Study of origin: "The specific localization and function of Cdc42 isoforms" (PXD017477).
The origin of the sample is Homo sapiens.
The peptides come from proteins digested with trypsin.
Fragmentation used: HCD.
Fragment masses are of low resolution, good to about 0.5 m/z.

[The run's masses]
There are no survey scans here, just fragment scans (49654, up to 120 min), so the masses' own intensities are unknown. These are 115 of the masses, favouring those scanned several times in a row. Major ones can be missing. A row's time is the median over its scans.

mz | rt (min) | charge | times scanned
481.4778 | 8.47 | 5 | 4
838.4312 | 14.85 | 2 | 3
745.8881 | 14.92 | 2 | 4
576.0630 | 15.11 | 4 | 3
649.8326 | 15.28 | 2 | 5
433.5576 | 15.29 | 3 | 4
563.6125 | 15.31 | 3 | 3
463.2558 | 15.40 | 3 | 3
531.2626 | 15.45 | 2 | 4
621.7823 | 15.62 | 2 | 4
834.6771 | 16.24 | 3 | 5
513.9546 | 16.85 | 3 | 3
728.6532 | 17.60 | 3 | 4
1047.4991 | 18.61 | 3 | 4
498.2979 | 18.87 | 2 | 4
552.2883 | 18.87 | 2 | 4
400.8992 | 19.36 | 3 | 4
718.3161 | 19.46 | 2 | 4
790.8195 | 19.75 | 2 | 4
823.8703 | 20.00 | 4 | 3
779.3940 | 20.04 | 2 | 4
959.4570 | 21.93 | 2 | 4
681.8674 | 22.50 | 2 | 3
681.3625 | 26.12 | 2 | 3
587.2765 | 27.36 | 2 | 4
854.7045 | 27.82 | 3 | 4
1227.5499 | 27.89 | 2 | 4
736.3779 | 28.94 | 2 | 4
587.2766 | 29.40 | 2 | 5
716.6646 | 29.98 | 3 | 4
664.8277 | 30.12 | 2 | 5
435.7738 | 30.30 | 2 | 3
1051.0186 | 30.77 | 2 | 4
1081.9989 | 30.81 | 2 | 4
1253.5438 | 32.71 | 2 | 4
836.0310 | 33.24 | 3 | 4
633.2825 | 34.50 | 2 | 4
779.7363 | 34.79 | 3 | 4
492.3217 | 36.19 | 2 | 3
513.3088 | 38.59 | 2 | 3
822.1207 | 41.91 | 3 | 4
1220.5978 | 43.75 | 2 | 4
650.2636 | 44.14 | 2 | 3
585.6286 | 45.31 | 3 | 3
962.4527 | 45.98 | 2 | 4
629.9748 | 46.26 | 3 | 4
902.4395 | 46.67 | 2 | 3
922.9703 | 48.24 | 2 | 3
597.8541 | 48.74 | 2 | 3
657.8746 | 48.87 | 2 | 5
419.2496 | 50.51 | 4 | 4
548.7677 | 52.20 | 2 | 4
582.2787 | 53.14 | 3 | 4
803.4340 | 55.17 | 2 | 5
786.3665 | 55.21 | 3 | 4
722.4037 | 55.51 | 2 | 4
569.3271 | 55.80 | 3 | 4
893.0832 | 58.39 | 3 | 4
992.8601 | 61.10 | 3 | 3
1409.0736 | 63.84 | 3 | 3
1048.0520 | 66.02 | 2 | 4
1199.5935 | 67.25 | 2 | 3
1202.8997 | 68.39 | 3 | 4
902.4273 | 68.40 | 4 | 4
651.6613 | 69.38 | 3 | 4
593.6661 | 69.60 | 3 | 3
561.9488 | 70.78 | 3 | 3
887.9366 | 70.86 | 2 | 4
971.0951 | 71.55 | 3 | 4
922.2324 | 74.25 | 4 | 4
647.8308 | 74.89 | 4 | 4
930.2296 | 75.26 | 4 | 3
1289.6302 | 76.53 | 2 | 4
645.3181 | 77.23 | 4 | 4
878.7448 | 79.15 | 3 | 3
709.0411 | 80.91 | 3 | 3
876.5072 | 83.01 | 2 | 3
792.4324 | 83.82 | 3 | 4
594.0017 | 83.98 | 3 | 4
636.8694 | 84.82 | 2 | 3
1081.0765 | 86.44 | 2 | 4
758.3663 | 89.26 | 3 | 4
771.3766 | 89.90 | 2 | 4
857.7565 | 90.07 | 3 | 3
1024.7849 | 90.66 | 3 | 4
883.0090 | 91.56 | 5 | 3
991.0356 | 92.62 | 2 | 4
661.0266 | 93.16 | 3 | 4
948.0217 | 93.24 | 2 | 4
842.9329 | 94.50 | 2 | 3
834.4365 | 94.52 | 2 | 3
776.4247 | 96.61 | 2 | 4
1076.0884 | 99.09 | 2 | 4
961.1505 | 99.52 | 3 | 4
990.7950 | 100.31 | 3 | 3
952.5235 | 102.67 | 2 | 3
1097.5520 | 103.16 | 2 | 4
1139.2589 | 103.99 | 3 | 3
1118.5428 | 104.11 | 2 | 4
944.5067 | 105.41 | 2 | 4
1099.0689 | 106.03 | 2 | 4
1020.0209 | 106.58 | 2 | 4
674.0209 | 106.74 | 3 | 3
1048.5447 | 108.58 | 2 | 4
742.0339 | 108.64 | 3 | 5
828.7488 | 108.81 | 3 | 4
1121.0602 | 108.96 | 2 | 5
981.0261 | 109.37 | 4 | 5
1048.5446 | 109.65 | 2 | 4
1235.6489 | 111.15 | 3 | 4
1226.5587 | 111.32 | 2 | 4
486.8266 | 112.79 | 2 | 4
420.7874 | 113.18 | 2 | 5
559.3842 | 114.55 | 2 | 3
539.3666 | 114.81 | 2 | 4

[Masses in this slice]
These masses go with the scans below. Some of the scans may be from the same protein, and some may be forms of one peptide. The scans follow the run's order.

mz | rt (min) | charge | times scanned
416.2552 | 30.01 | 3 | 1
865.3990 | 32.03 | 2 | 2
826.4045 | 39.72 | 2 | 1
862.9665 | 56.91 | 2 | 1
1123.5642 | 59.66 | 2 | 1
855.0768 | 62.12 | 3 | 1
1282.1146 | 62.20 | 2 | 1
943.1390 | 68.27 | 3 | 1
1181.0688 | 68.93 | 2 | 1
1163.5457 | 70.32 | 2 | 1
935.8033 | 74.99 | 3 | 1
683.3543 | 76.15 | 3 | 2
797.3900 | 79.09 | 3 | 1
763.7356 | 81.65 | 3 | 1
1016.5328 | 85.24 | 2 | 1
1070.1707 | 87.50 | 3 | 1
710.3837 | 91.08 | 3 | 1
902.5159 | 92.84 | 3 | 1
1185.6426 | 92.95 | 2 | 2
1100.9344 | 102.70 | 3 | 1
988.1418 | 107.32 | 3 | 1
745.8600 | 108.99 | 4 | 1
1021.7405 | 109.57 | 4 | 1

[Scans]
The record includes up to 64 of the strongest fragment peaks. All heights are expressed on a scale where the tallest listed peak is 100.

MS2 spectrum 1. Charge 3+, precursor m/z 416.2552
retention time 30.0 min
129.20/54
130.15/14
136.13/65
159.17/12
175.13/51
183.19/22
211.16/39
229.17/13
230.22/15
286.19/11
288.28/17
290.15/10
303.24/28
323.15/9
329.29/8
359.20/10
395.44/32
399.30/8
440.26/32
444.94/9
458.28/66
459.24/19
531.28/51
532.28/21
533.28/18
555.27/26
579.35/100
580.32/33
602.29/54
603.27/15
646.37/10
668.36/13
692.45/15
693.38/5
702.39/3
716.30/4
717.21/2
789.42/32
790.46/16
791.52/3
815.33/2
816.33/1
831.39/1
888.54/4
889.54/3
Identified fragments:
136.13  imm. Y
175.13  y_1
286.19  y_2-NH3
290.15  y_4++
303.24  y_2
359.20  b_3
395.44  y_6++
399.30  y_3-NH3
440.26  b_4-H2O
444.94  y_7++
458.28  b_4
459.24  b_4 isotope
555.27  b_5
579.35  y_4
580.32  y_4 isotope
668.36  b_6
692.45  y_5
693.38  y_5 isotope
789.42  y_6
790.46  y_6 isotope
831.39  b_7
888.54  y_7
889.54  y_7 isotope
Matches: {"[+42.0106]-STKVPIYLKR": "almost certain, 99%"}

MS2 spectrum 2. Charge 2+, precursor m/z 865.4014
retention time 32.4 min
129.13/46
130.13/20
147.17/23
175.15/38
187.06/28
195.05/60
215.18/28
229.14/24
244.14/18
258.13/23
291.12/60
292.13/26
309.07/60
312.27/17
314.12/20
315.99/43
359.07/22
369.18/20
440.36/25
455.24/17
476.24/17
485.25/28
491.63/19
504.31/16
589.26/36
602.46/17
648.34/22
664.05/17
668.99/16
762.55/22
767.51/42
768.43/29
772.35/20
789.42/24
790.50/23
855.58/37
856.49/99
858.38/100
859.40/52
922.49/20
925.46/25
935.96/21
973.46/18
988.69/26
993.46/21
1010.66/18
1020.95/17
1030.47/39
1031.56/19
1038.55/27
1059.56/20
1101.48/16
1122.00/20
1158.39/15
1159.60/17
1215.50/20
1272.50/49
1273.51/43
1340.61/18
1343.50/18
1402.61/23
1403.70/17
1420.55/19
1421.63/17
Identified fragments:
175.15  y_1
215.18  y_2-NH3
229.14  b_2
315.99  b_3
359.07  a_4
369.18  b_4-H2O
648.34  y_8
856.49  precursor-H2O++
858.38  y_10
859.40  y_10 isotope
973.46  y_11
1030.47  y_12
1031.56  y_12 isotope
1101.48  y_13
1158.39  y_14
1215.50  y_15
1272.50  y_16
1273.51  y_16 isotope
1343.50  y_17
Matches: {"VESAAGGGAGDPLGGACAGGR": "highly likely, 90%"}

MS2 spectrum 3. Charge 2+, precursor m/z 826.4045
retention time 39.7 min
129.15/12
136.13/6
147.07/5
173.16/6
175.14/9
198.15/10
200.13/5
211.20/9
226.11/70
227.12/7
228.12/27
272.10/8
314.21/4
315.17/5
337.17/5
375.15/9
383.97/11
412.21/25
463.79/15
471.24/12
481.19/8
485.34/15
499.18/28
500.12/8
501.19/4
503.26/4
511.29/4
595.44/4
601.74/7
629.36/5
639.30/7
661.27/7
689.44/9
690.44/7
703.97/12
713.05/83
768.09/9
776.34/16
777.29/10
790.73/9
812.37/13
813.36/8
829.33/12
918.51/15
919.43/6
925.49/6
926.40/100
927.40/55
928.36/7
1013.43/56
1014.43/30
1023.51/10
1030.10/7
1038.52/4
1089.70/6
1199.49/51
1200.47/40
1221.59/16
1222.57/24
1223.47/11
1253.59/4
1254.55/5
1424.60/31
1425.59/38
Identified fragments:
175.14  y_1
200.13  a_2
211.20  b_2-NH3
228.12  b_2
375.15  y_3
463.79  y_9++
503.26  y_4
639.30  b_5
661.27  y_6
703.97  y_13-H2O++
713.05  y_13++
812.37  y_8-NH3
813.36  y_8-NH3 isotope
829.33  y_8
926.40  y_9
927.40  y_9 isotope
1013.43  y_10
1014.43  y_10 isotope
1199.49  y_11
1200.47  y_11 isotope
1424.60  y_13
Matches: {"VQPQWSPPAGTQPCR": "highly likely, 90%"}

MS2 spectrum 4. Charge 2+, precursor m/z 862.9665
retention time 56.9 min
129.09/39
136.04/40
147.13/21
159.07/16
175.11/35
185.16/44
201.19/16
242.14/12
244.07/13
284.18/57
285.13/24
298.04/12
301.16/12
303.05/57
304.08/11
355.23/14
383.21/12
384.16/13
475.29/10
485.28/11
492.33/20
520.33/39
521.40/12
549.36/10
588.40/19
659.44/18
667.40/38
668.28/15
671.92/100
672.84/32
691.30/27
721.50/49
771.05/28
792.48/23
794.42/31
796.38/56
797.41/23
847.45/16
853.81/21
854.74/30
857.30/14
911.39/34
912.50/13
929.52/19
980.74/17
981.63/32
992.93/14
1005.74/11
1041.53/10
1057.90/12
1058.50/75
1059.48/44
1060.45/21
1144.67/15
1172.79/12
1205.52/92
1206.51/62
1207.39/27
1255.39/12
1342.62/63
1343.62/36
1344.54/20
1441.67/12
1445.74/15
Identified fragments:
175.11  y_1
185.16  b_2
284.18  b_3
355.23  a_4
383.21  b_4
492.33  a_5
520.33  b_5
521.40  b_5 isotope
588.40  y_6
659.44  y_7
667.40  b_6
668.28  b_6 isotope
671.92  y_12++
721.50  y_13++
771.05  y_14++
796.38  y_8
797.41  y_8 isotope
853.81  precursor-H2O++
911.39  y_9
912.50  y_9 isotope
929.52  b_8
1041.53  y_10-NH3
1058.50  y_10
1059.48  y_10 isotope
1205.52  y_11
1206.51  y_11 isotope
1342.62  y_12
1343.62  y_12 isotope
1441.67  y_13
Matches: {"LAVVHFFDHASAALAR": "almost certain, 99%"}

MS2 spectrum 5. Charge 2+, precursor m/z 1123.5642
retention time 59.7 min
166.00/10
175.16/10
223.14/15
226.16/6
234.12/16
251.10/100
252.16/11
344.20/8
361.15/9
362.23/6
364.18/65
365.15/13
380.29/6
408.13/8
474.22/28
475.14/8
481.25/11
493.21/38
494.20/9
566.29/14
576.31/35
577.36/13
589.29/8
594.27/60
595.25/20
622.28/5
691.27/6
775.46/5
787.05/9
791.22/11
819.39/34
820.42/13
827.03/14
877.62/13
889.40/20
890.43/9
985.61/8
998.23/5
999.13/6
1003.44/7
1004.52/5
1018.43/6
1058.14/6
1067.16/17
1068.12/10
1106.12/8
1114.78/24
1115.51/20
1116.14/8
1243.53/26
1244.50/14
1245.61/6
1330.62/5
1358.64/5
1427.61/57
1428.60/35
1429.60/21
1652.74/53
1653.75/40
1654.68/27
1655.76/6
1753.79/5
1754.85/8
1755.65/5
Identified fragments:
175.16  y_1
223.14  a_2
251.10  b_2
344.20  y_2-NH3
361.15  y_2
364.18  b_3
365.15  b_3 isotope
474.22  y_3
493.21  b_4
494.20  b_4 isotope
566.29  a_5
576.31  b_5-H2O
577.36  b_5-H2O isotope
589.29  y_4
594.27  b_5
595.25  b_5 isotope
622.28  y_11++
691.27  b_6
775.46  y_6
819.39  b_7
820.42  b_7 isotope
827.03  y_15++
877.62  y_16++
889.40  y_8
890.43  y_8 isotope
1003.44  b_9
1004.52  b_9 isotope
1018.43  y_9
1058.14  y_19-H2O++
1067.16  y_19++
1114.78  precursor-H2O++
1115.51  precursor-NH3++
1243.53  y_11
1244.50  y_11 isotope
1330.62  y_12
1427.61  y_13
1428.60  y_13 isotope
1652.74  y_15
1653.75  y_15 isotope
1753.79  y_16
1754.85  b_17-H2O
1755.65  b_17-H2O isotope
Matches: {"LHLETPQPSPQEGGSVDIWR": "almost certain, 99%"}

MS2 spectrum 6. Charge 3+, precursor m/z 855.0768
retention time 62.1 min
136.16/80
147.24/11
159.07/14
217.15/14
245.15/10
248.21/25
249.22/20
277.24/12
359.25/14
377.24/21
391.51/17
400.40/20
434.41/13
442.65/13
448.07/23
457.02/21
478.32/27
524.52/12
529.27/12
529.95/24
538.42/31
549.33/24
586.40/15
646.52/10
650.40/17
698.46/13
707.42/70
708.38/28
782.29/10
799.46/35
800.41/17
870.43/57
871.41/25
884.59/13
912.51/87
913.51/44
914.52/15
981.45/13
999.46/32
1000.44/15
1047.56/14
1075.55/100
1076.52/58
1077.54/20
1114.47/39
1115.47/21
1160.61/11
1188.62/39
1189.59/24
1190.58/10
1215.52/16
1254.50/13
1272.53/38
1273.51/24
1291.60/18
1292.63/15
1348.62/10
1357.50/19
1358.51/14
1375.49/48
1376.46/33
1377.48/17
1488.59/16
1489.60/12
Identified fragments:
136.16  imm. Y
147.24  y_1
159.07  imm. W
248.21  y_2
359.25  y_3-H2O
377.24  y_3
400.40  b_6++
457.02  b_7++
478.32  y_4
538.42  b_8++
549.33  y_5
646.52  b_10++
650.40  y_6
698.46  b_5
707.42  y_7
708.38  y_7 isotope
799.46  b_6
800.41  b_6 isotope
870.43  y_8
871.41  y_8 isotope
912.51  b_7
913.51  b_7 isotope
981.45  y_9-H2O or y_18-H2O++
999.46  y_9
1000.44  y_9 isotope
1047.56  a_8
1075.55  b_8
1076.52  b_8 isotope
1114.47  y_10
1115.47  y_10 isotope
1188.62  b_9
1189.59  b_9 isotope
1215.52  y_11
1272.53  y_12
1273.51  y_12 isotope
1291.60  b_10
1292.63  b_10 isotope
1348.62  b_11
1375.49  y_13
1376.46  y_13 isotope
1488.59  y_14
1489.60  y_14 isotope
Matches: {"LRQWNTLYLCGTDEYGTATETK": "highly likely, 90%"}

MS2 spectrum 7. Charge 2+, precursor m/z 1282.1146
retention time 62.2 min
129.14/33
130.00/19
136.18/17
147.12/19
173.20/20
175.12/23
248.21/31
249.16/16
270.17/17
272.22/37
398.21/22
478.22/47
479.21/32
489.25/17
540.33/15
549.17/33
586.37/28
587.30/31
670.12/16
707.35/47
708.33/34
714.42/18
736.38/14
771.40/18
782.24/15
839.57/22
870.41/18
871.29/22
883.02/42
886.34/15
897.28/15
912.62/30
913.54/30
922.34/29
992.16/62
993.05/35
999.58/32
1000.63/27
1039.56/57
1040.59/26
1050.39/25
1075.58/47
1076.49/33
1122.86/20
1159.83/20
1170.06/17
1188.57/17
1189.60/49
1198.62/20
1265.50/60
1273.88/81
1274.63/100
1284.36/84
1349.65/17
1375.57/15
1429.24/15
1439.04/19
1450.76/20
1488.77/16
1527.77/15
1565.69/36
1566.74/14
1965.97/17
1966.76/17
Same neutral mass as scan 6, at another charge and at about the same time. Shared peaks include that scan's y_2, y_4, y_5, y_7, y_8, y_9, y_13 and y_14.
Identified fragments:
129.14  y_1-H2O
136.18  imm. Y
147.12  y_1
248.21  y_2
270.17  b_2
398.21  b_3
478.22  y_4
549.17  y_5
707.35  y_7
771.40  a_6
870.41  y_8
883.02  y_16++
912.62  b_7
999.58  y_9
1075.58  b_8
1076.49  b_8 isotope
1188.57  b_9
1274.63  b_10-NH3
1375.57  y_13
1488.77  y_14
Matches: {"LRQWNTLYLCGTDEYGTATETK": "highly likely, 90%"}

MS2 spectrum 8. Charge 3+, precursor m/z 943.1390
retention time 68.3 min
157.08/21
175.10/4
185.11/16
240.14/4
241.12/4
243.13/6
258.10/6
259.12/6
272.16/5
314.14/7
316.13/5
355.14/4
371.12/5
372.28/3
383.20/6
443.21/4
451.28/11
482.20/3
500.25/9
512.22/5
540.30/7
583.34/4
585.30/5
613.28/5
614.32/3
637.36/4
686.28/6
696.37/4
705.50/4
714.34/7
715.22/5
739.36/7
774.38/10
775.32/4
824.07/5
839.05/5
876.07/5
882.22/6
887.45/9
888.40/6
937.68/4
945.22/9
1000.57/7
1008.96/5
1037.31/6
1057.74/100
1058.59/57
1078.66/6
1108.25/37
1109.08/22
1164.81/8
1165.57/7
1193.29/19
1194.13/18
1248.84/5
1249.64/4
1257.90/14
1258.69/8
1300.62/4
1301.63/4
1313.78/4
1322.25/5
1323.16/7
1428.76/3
Identified fragments:
157.08  a_2 or y_1-H2O
175.10  y_1
185.11  b_2
314.14  b_3
443.21  b_4
451.28  y_3
482.20  b_5-H2O
500.25  b_5
585.30  a_6
613.28  b_6
637.36  y_5
696.37  b_7-H2O
714.34  b_7
774.38  y_6
775.32  y_6 isotope
824.07  y_13++
887.45  y_7
888.40  y_7 isotope
945.22  y_15++
1000.57  y_8
1008.96  y_16++
1057.74  y_17++
1108.25  y_18++
1164.81  y_19++
1193.29  y_20++
1257.90  y_21++
1300.62  y_10
1301.63  y_10 isotope
1322.25  y_22++
1428.76  y_11
Matches: {"ALEEGLTPQEICDKYHIIHADIYR": "highly likely, 90%"}

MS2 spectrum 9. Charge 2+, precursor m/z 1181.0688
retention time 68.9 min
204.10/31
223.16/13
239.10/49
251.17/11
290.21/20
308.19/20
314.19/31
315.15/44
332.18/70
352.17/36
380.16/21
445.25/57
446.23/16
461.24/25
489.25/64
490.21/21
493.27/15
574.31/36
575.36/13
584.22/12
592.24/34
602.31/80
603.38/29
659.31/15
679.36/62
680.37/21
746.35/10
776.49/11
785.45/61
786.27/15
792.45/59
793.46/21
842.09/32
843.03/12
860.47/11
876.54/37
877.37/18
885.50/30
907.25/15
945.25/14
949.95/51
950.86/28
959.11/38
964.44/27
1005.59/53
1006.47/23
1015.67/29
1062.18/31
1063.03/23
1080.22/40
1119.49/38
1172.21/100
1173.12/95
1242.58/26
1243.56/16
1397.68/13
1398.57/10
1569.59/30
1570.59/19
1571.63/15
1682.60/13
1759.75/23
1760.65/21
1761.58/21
Identified fragments:
204.10  y_2
239.10  b_2
314.19  y_3-H2O
315.15  y_3-NH3
332.18  y_3
352.17  b_3
445.25  y_4
446.23  y_4 isotope
461.24  a_4
489.25  b_4
490.21  b_4 isotope
574.31  y_5-H2O or a_5
584.22  b_5-H2O
592.24  y_5
602.31  b_5
603.38  b_5 isotope
659.31  b_6
679.36  y_6
680.37  y_6 isotope
746.35  b_7
785.45  b_16++ or b_8-H2O
792.45  y_7
793.46  y_7 isotope
842.09  b_17++
860.47  b_9
885.50  b_18++
959.11  b_19++
964.44  y_9
1005.59  y_20++
1015.67  b_20++
1062.18  y_21++
1119.49  b_12
1172.21  precursor-H2O++
1242.58  y_11
1243.56  y_11 isotope
1397.68  b_14
1398.57  b_14 isotope
1569.59  b_16
1570.59  b_16 isotope
1682.60  b_17
1759.75  y_18
1760.65  y_18 isotope
Matches: {"HTIHIGSGGGSDMFGDISFLQGK": "almost certain, 99%"}

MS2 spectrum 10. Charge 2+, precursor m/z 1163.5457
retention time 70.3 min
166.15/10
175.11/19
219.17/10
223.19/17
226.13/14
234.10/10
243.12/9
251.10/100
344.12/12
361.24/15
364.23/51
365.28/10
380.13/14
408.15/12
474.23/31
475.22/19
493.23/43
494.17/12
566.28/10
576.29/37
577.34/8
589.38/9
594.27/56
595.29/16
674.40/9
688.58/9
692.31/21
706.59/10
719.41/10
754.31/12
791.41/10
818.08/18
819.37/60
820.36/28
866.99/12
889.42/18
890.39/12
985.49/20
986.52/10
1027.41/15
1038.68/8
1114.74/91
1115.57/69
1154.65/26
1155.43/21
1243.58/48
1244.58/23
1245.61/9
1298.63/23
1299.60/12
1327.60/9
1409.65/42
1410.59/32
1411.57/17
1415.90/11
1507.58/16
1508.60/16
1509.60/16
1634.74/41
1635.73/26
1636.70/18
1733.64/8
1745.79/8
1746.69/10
Compared with scan 5, this peptide measures about 79.96 Da heavier. The peaks in common include that scan's b_5, b_7, y_1, y_2, y_3, y_4, y_8 and y_11. Shifted by that mass, divided by the ion's charge: that scan's y_12 to 1410.59, y_13 to 1507.58, y_15++ to 866.99.
Identified fragments:
175.11  y_1
223.19  a_2
234.10  b_2-NH3
251.10  b_2
344.12  y_2-NH3
361.24  y_2
364.23  b_3
365.28  b_3 isotope
474.23  y_3
493.23  b_4
494.17  b_4 isotope
566.28  a_5
576.29  b_5-H2O
577.34  b_5-H2O isotope
589.38  y_4
594.27  b_5
595.29  b_5 isotope
719.41  b_12++
754.31  y_13++
791.41  a_7
819.37  b_7
820.36  b_7 isotope
866.99  y_15++
889.42  y_8
890.39  y_8 isotope
985.49  b_9-H3PO4
986.52  b_9-H3PO4 isotope
1038.68  y_18++
1114.74  precursor-H3PO4++
1154.65  precursor-H2O++
1243.58  y_11
1244.58  y_11 isotope
1409.65  y_13-H3PO4
1410.59  y_12
1411.57  y_12 isotope
1507.58  y_13
1508.60  y_13 isotope
1634.74  y_15-H3PO4
1635.73  y_14
1636.70  y_14 isotope
Matches: {"LHLETPQPS[+79.9663]PQEGGSVDIWR": "almost certain, 98%"}

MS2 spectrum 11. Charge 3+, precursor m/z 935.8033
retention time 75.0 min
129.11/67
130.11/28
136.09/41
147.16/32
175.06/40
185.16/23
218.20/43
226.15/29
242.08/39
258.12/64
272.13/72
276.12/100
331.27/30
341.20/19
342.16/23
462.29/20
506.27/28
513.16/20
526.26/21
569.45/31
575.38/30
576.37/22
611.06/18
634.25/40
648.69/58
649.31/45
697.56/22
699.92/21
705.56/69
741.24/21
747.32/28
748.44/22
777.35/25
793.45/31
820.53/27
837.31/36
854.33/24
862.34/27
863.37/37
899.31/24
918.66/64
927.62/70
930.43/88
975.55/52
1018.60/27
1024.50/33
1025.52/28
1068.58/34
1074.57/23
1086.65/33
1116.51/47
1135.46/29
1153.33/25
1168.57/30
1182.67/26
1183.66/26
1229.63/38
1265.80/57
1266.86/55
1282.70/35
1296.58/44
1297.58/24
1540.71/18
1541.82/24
Identified fragments:
129.11  a_1
136.09  imm. Y
175.06  y_1
242.08  a_2
276.12  y_2
506.27  y_4
569.45  y_9++
634.25  y_5
747.32  y_6
777.35  b_13++
793.45  b_6
1024.50  y_8
1025.52  y_8 isotope
1086.65  b_18++
1135.46  y_19-H2O++
1168.57  b_9
1265.80  b_21++
Matches: {"RLFTFQFNNLGNTDINYIKDDTR": "almost certain, 99%"}

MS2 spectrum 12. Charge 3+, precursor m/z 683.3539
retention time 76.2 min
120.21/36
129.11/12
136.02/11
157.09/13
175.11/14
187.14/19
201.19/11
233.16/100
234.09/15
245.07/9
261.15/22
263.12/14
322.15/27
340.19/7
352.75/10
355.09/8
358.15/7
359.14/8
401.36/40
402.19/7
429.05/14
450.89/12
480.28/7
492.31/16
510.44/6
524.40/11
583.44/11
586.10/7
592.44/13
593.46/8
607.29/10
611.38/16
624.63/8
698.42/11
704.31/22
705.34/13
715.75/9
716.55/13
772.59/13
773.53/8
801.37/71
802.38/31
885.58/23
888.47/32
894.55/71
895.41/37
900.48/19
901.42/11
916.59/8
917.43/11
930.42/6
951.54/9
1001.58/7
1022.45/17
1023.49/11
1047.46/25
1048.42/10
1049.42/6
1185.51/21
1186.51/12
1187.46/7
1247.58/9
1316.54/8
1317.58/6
Identified fragments:
120.21  imm. F
157.09  y_1-H2O
175.11  y_1
322.15  y_2
352.75  y_6++
401.36  y_7++
450.89  b_8++
480.28  b_4-H2O
492.31  y_9-H2O++
524.40  b_9++
607.29  y_5
611.38  b_5
624.63  b_11++
698.42  b_6
704.31  y_6
801.37  y_7
802.38  y_7 isotope
888.47  y_8
900.48  b_8
901.42  b_8 isotope
1001.58  y_9
1047.46  b_9
1048.42  b_9 isotope
1247.58  b_11
Matches: {"LRDLLSSDM[+15.9949]ISPPLGDFR": "almost certain, 99%"}

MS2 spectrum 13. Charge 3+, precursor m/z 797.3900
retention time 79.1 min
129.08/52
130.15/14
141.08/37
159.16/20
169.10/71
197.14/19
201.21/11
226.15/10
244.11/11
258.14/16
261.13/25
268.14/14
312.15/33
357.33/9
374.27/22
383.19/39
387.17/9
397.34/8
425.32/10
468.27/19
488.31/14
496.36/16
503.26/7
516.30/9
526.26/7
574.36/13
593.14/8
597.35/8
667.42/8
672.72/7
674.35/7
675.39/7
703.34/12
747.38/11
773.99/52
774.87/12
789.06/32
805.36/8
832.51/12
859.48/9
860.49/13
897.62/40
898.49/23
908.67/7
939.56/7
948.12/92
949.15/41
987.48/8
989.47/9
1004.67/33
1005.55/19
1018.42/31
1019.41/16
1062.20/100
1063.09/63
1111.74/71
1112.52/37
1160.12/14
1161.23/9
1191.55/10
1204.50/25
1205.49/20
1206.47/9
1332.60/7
Identified fragments:
129.08  y_1-H2O
141.08  a_2
159.16  imm. W
169.10  b_2
244.11  y_2-NH3
261.13  y_2
268.14  b_3
374.27  y_3
383.19  b_4
468.27  a_5
496.36  b_5
503.26  y_4
574.36  y_5
597.35  b_6
703.34  y_6
773.99  y_20+++
805.36  y_13++
832.51  y_7
897.62  y_15++
948.12  y_16++
1004.67  y_17++
1018.42  y_9
1019.41  y_9 isotope
1062.20  y_18++
1111.74  y_19++
1160.12  y_20++
1204.50  y_10
1205.49  y_10 isotope
1332.60  y_11
Matches: {"APVDITGQFEKWGEEEAELNK": "almost certain, 99%"}

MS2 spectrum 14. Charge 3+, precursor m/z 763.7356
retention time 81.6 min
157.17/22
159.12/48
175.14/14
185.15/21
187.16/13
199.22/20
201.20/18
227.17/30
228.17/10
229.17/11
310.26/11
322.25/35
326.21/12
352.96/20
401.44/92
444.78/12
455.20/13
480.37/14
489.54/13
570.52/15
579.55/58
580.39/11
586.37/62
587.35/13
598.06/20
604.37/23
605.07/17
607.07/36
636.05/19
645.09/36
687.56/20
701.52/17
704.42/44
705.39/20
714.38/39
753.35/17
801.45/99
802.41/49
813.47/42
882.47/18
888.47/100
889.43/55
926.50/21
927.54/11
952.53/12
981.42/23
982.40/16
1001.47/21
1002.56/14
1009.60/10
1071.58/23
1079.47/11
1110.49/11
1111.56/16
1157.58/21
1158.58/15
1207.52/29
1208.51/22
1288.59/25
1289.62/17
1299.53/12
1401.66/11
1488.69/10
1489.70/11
Compared with scan 12, this peptide measures about 241.15 Da heavier. Recurring here: scan 12's y_2, y_5, y_6, y_6++, y_7, y_7++, y_8 and y_9. Moved by the same mass, divided by the ion's charge: that scan's b_9 to 1288.59 (b_11 here), b_9++ to 645.09 (b_11++ here), b_11 to 1488.69 (b_13 here).
Identified fragments:
157.17  y_1-H2O
175.14  y_1
322.25  y_2
352.96  y_6++
401.44  y_7++
444.78  y_8++
570.52  b_10-H2O++
579.55  b_10++
607.07  y_5
636.05  b_11-H2O++
645.09  b_11++
701.52  b_12++
704.42  y_6
705.39  y_6 isotope
801.45  y_7
802.41  y_7 isotope
888.47  y_8
889.43  y_8 isotope
1001.47  y_9
1002.56  y_9 isotope
1157.58  b_10
1158.58  b_10 isotope
1288.59  b_11
1289.62  b_11 isotope
1401.66  b_12
1488.69  b_13
1489.70  b_13 isotope
Matches: {"EKLRDLLSSDMISPPLGDFR": "highly likely, 90%"}

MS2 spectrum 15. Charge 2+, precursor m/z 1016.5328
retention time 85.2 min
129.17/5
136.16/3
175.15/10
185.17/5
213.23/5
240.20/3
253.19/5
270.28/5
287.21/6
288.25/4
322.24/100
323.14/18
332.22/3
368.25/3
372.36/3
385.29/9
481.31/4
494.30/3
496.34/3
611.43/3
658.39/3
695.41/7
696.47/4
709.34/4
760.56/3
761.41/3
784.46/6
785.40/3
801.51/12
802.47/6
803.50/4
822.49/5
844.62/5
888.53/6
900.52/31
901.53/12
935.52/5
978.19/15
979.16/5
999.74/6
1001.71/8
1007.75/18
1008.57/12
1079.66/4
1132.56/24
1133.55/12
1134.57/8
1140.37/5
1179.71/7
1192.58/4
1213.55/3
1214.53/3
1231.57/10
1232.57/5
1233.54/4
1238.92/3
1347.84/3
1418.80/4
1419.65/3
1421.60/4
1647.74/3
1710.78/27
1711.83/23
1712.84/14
Compared with scan 12, this peptide measures about 15.99 Da lighter. The peaks in common include that scan's b_5, b_8, y_1, y_2, y_7, y_8 and y_9. Shifted by that mass: scan 12's b_11 to 1231.57.
Identified fragments:
175.15  y_1
253.19  b_2-NH3
270.28  b_2
322.24  y_2
368.25  b_3-NH3
385.29  b_3
481.31  b_4-NH3
494.30  y_4
611.43  b_5
784.46  y_7-NH3
801.51  y_7
802.47  y_7 isotope
888.53  y_8
900.52  b_8
901.53  b_8 isotope
1001.71  y_9
1007.75  precursor-H2O++
1132.56  y_10
1133.55  y_10 isotope
1231.57  b_11
1232.57  b_11 isotope
1421.60  y_13
1647.74  y_15
1710.78  b_16
1711.83  b_16 isotope
Matches: {"LRDLLSSDMISPPLGDFR": "almost certain, 99%"}

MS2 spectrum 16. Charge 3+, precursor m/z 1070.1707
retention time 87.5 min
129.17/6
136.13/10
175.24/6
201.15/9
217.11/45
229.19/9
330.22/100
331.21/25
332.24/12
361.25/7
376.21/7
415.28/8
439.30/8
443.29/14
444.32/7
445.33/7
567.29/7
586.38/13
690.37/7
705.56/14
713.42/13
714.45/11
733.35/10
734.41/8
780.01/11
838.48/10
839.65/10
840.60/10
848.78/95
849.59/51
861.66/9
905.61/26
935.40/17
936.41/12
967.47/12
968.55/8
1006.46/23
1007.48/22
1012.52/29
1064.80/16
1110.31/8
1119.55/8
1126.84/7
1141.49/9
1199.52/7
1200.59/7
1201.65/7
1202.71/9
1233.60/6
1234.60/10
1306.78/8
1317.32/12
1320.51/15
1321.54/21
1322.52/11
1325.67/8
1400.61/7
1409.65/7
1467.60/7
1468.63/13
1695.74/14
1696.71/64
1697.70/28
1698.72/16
Identified fragments:
129.17  y_1-H2O
136.13  imm. Y
376.21  y_6++
439.30  y_3
567.29  y_4
713.42  b_6
733.35  y_6-H2O
780.01  b_13++
838.48  y_7
861.66  b_14++
967.47  y_8
1199.52  y_10
1200.59  y_10 isotope
1201.65  a_10
1317.32  y_22++
1321.54  b_23++
1400.61  y_12
1467.60  b_25++
Matches: {"LAFLMHSWKDTLDYSSNTMESALQYEK": "almost certain, 99%"}

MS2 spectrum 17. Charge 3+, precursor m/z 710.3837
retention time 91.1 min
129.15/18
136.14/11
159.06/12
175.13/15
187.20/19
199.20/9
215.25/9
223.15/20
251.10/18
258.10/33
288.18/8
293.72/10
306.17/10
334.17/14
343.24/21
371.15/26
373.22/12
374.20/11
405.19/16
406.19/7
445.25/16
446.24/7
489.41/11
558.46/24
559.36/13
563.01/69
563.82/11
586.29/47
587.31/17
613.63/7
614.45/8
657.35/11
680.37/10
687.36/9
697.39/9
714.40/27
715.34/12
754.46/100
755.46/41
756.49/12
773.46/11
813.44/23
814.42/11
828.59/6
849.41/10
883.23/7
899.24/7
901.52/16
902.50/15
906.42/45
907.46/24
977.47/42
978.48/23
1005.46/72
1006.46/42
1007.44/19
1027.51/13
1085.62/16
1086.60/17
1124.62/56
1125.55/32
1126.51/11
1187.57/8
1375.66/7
Identified fragments:
175.13  y_1
223.15  y_5++
288.18  b_2
373.22  a_3
374.20  y_4
445.25  y_5
558.46  y_6
563.01  y_12++
657.35  y_7
754.46  y_8
755.46  y_8 isotope
849.41  b_7
906.42  b_8
907.46  b_8 isotope
1005.46  b_9
1006.46  b_9 isotope
1027.51  y_11
1124.62  y_12
1125.55  y_12 isotope
1375.66  b_13
Matches: {"MRLFVSDGVPGCLPVLAAAGR": "highly likely, 90%"}

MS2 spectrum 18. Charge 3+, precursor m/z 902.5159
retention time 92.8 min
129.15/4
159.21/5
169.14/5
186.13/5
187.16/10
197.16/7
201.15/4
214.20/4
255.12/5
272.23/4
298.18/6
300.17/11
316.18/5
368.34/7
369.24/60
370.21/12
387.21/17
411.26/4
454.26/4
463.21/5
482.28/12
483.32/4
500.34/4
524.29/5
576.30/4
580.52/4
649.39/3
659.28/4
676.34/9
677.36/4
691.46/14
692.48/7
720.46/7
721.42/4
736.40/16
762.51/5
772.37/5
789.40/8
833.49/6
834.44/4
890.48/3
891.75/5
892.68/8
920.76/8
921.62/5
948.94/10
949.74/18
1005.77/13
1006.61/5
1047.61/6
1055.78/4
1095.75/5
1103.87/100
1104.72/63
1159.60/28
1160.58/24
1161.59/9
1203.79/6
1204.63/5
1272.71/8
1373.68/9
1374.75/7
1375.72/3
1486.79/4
Identified fragments:
169.14  b_2-H2O
187.16  b_2
255.12  y_2-NH3
300.17  b_3
369.24  y_3
387.21  b_4
482.28  b_5-H2O
500.34  b_5
576.30  y_5-H2O
580.52  y_11++
691.46  y_6
692.48  y_6 isotope
736.40  y_22+++
762.51  y_7
890.48  y_8
920.76  y_18++
948.94  y_19++
1005.77  y_20++
1047.61  b_22-H2O++
1103.87  y_22++
1159.60  y_11
1160.58  y_11 isotope
1203.79  y_24++
1272.71  y_12
1373.68  y_13
1374.75  y_13 isotope
1486.79  y_14
Matches: {"N[+0.9840]AISLPVIGGPQALTLPTAQAPPKPPR": "more likely than not, 70%", "none of these": "less likely, 30%"}

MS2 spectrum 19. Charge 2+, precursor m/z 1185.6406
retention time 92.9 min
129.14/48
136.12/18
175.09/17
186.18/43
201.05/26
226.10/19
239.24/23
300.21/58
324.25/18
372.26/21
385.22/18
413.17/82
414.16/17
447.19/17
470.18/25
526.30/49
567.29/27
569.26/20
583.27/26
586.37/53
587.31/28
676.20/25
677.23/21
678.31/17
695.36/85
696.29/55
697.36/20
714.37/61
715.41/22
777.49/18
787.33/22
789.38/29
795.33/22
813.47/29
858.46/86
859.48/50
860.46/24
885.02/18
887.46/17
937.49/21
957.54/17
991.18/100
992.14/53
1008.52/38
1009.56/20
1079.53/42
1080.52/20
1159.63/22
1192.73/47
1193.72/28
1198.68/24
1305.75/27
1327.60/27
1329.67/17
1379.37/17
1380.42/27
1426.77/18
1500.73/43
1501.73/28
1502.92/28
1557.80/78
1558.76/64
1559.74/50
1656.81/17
Identified fragments:
129.14  y_1-H2O
201.05  b_2
226.10  y_2-H2O
300.21  b_3
385.22  a_4
413.17  b_4
414.16  b_4 isotope
526.30  b_5
714.37  b_7
715.41  b_7 isotope
795.33  b_8-H2O
813.47  b_8
858.46  y_7
859.48  y_7 isotope
957.54  y_8
1159.63  y_10
1500.73  y_13
1501.73  y_13 isotope
1557.80  y_14
1558.76  y_14 isotope
1656.81  y_15
Matches: {"AEVLISTVGPEDCVVPFLTRPK": "highly likely, 90%"}

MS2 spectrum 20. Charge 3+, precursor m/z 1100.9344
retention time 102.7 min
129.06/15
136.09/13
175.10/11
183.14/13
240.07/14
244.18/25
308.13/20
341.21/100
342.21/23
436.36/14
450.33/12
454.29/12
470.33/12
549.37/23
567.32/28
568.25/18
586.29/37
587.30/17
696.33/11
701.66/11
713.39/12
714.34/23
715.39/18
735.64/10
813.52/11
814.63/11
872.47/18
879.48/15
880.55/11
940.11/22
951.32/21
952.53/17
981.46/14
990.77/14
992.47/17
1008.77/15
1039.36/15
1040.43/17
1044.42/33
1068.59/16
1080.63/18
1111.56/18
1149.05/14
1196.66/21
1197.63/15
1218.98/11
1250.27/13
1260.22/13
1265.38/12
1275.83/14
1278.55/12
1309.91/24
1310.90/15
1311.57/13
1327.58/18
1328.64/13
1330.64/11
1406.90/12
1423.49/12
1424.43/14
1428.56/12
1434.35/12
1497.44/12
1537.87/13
Identified fragments:
129.06  y_1-H2O
183.14  b_4++
244.18  y_2
308.13  b_3
341.21  y_3
436.36  y_4-H2O or b_5
454.29  y_4
549.37  b_6 or y_5-H2O
567.32  y_5
879.48  b_10
880.55  b_10 isotope
940.11  b_19++
992.47  b_11
1044.42  y_31+++
1068.59  y_10
1196.66  y_12
1197.63  y_12 isotope
1275.83  y_25++
1309.91  y_13
1310.90  y_13 isotope
1424.43  b_29++ or y_28-H2O++
1497.44  y_30++
1537.87  y_15
Matches: {"VAHGALSDGAIDAVETQKDLLGASGLMLLLPPK": "almost certain, 99%"}

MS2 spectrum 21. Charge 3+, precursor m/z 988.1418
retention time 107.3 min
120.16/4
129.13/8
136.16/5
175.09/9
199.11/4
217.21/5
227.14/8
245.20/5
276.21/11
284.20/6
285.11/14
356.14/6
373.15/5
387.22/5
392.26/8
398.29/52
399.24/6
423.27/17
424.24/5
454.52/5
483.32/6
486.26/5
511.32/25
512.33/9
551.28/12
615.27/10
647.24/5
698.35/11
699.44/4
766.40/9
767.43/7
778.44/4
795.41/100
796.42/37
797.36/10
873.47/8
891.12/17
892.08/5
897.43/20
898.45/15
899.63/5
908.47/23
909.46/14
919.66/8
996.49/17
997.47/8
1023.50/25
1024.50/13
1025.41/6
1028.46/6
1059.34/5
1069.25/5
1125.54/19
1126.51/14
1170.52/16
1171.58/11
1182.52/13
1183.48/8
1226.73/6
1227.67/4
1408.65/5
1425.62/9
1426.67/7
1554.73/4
Identified fragments:
175.09  y_1
276.21  y_2
285.11  b_2
398.29  b_3
399.24  b_3 isotope
423.27  y_3
424.24  y_3 isotope
483.32  a_4
511.32  b_4
512.33  b_4 isotope
551.28  y_4
698.35  y_5
699.44  y_5 isotope
766.40  b_7
795.41  y_6
796.42  y_6 isotope
891.12  y_15++
897.43  b_8
908.47  y_7
909.46  y_7 isotope
919.66  y_16++
996.49  b_9
997.47  b_9 isotope
1023.50  y_8
1024.50  y_8 isotope
1125.54  b_10
1126.51  b_10 isotope
1170.52  y_9
1171.58  y_9 isotope
1182.52  b_11
1183.48  b_11 isotope
1226.73  y_22++
1425.62  y_12
1426.67  y_12 isotope
1554.73  y_13
Matches: {"FHLLPGTMVEGPEED[-18.0106]GTFDLPFQFTR": "about even, 40%", "FHLLPGTMVEGPEEDGT[-18.0106]FDLPFQFTR": "less likely, 30%", "FHLLPGTMVEGPEE[-18.0106]DGTFDLPFQFTR": "less likely, 15%", "none of these": "less likely, 15%"}
Too few site-determining ions to place the modification firmly.

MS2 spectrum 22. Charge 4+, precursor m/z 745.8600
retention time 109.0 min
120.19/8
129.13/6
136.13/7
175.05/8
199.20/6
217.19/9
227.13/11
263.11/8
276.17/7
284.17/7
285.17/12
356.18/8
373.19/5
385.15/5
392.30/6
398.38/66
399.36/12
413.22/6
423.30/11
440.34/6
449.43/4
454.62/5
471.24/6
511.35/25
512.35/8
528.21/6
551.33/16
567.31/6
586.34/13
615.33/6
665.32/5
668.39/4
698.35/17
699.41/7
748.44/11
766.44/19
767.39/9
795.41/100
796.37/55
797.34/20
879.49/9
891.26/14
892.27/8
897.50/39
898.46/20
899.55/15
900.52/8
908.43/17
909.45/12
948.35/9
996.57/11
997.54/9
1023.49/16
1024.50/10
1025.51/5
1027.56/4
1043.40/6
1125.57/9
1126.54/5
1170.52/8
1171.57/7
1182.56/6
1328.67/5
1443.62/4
Identified fragments:
175.05  y_1
276.17  y_2
285.17  b_2
398.38  b_3 or y_6++
423.30  y_3
449.43  b_8++
511.35  b_4
512.35  b_4 isotope
551.33  y_4
665.32  b_6
698.35  y_5
699.41  y_5 isotope
748.44  b_7-H2O
766.44  b_7
767.39  b_7 isotope
795.41  y_6
796.37  y_6 isotope
879.49  b_8-H2O
897.50  b_8
898.46  b_8 isotope
908.43  y_7
909.45  y_7 isotope
996.57  b_9
997.54  b_9 isotope
1023.49  y_8
1024.50  y_8 isotope
1125.57  b_10
1126.54  b_10 isotope
1170.52  y_9
1171.57  y_9 isotope
1182.56  b_11
1328.67  y_11
1443.62  y_12
Matches: {"FHLLPGTMVEGPEEDGTFDLPFQFTR": "almost certain, 99%"}

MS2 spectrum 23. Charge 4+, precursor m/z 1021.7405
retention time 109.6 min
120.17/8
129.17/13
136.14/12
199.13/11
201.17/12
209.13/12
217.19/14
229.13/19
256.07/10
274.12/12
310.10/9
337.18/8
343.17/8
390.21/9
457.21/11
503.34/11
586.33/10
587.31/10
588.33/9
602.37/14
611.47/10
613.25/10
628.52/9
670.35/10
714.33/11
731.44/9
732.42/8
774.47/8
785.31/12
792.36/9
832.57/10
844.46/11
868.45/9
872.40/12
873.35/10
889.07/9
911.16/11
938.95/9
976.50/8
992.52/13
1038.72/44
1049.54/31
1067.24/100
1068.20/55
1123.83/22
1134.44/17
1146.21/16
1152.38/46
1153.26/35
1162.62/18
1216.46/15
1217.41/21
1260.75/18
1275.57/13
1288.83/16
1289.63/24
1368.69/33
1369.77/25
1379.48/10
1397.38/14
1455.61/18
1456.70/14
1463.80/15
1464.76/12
Identified fragments:
120.17  imm. F
129.17  y_1-H2O
209.13  b_2
337.18  b_3
611.47  b_11++
613.25  b_5
670.35  b_6
774.47  y_7-H2O or b_15-H2O++
785.31  b_7
792.36  y_7
832.57  y_16++
872.40  b_8
889.07  y_17++
976.50  b_19++
992.52  y_9
1038.72  y_20++
1049.54  y_10
1067.24  y_21++
1123.83  y_22++
1134.44  b_10
1152.38  y_23++
1162.62  y_11
1275.57  y_12 or b_12-NH3
1288.83  y_26++
1379.48  b_13
1463.80  y_14
1464.76  y_14 isotope
Matches: {"AHQFEGDSFDSASEGSEGLGPCVLSLSTLIGTVAETSKEK": "highly likely, 90%"}

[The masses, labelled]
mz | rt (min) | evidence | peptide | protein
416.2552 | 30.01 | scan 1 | [+42.0106]-STKVPIYLKR | CDC42EP2
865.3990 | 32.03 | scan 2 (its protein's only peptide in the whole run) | VESAAGGGAGDPLGGACAGGR | SHB (rests on one peptide)
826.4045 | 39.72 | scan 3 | VQPQWSPPAGTQPCR | CARS1
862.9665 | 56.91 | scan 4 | LAVVHFFDHASAALAR | MCM3AP
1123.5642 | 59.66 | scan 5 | LHLETPQPSPQEGGSVDIWR | CDC42EP2
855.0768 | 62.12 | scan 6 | LRQWNTLYLCGTDEYGTATETK | MARS1
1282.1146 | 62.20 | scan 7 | LRQWNTLYLCGTDEYGTATETK | MARS1
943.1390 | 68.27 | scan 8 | ALEEGLTPQEICDKYHIIHADIYR | MARS1
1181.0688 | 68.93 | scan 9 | HTIHIGSGGGSDMFGDISFLQGK | CDC42EP2
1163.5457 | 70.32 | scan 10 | LHLETPQPS[+79.9663]PQEGGSVDIWR | CDC42EP2
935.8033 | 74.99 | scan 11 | RLFTFQFNNLGNTDINYIKDDTR | USP15
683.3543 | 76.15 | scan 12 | LRDLLSSDM[+15.9949]ISPPLGDFR | CDC42EP2
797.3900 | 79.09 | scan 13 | APVDITGQFEKWGEEEAELNK | CARS1
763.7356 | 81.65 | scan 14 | EKLRDLLSSDMISPPLGDFR | CDC42EP2
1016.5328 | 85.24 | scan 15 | LRDLLSSDMISPPLGDFR | CDC42EP2
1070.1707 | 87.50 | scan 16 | LAFLMHSWKDTLDYSSNTMESALQYEK | CARS1
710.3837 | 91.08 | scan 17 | MRLFVSDGVPGCLPVLAAAGR | MARS1
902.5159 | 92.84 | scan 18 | N[+0.9840]AISLPVIGGPQALTLPTAQAPPKPPR (uncertain) | CDC42EP2, if the peptide is right
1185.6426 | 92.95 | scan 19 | AEVLISTVGPEDCVVPFLTRPK | MARS1
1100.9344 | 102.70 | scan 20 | VAHGALSDGAIDAVETQKDLLGASGLMLLLPPK | MCM3AP
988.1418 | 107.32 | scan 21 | FHLLPGTMVEGPEED[-18.0106]GTFDLPFQFTR (site uncertain) | CDC42EP2
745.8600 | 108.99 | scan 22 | FHLLPGTMVEGPEEDGTFDLPFQFTR | CDC42EP2
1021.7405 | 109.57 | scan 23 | AHQFEGDSFDSASEGSEGLGPCVLSLSTLIGTVAETSKEK | MCM3AP

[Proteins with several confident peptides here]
- Scans 1, 5, 9, 10, 12, 14, 15, 21 and 22: 6 peptides of Cdc42 effector protein 2 (CDC42EP2, O14613). These scans cover residues 2-11, 19-87 and 133-152 of its 210 residues. Scan 18 may belong here too.
- Scans 3, 13 and 16: 3 peptides of Cysteine--tRNA ligase, cytoplasmic (CARS1, P49589). These scans cover residues 14-28, 431-457 and 472-492 of its 748 residues.
- Scans 4, 20 and 23: 3 peptides of Germinal-center associated nuclear protein (MCM3AP, O60318). These scans cover residues 473-488, 567-606 and 1431-1463 of its 1980 residues.
- Scans 6, 7, 8, 17 and 19: 4 peptides of Methionine--tRNA ligase, cytoplasmic (MARS1, P56192). These scans cover residues 1-21, 26-47 and 300-345 of its 900 residues.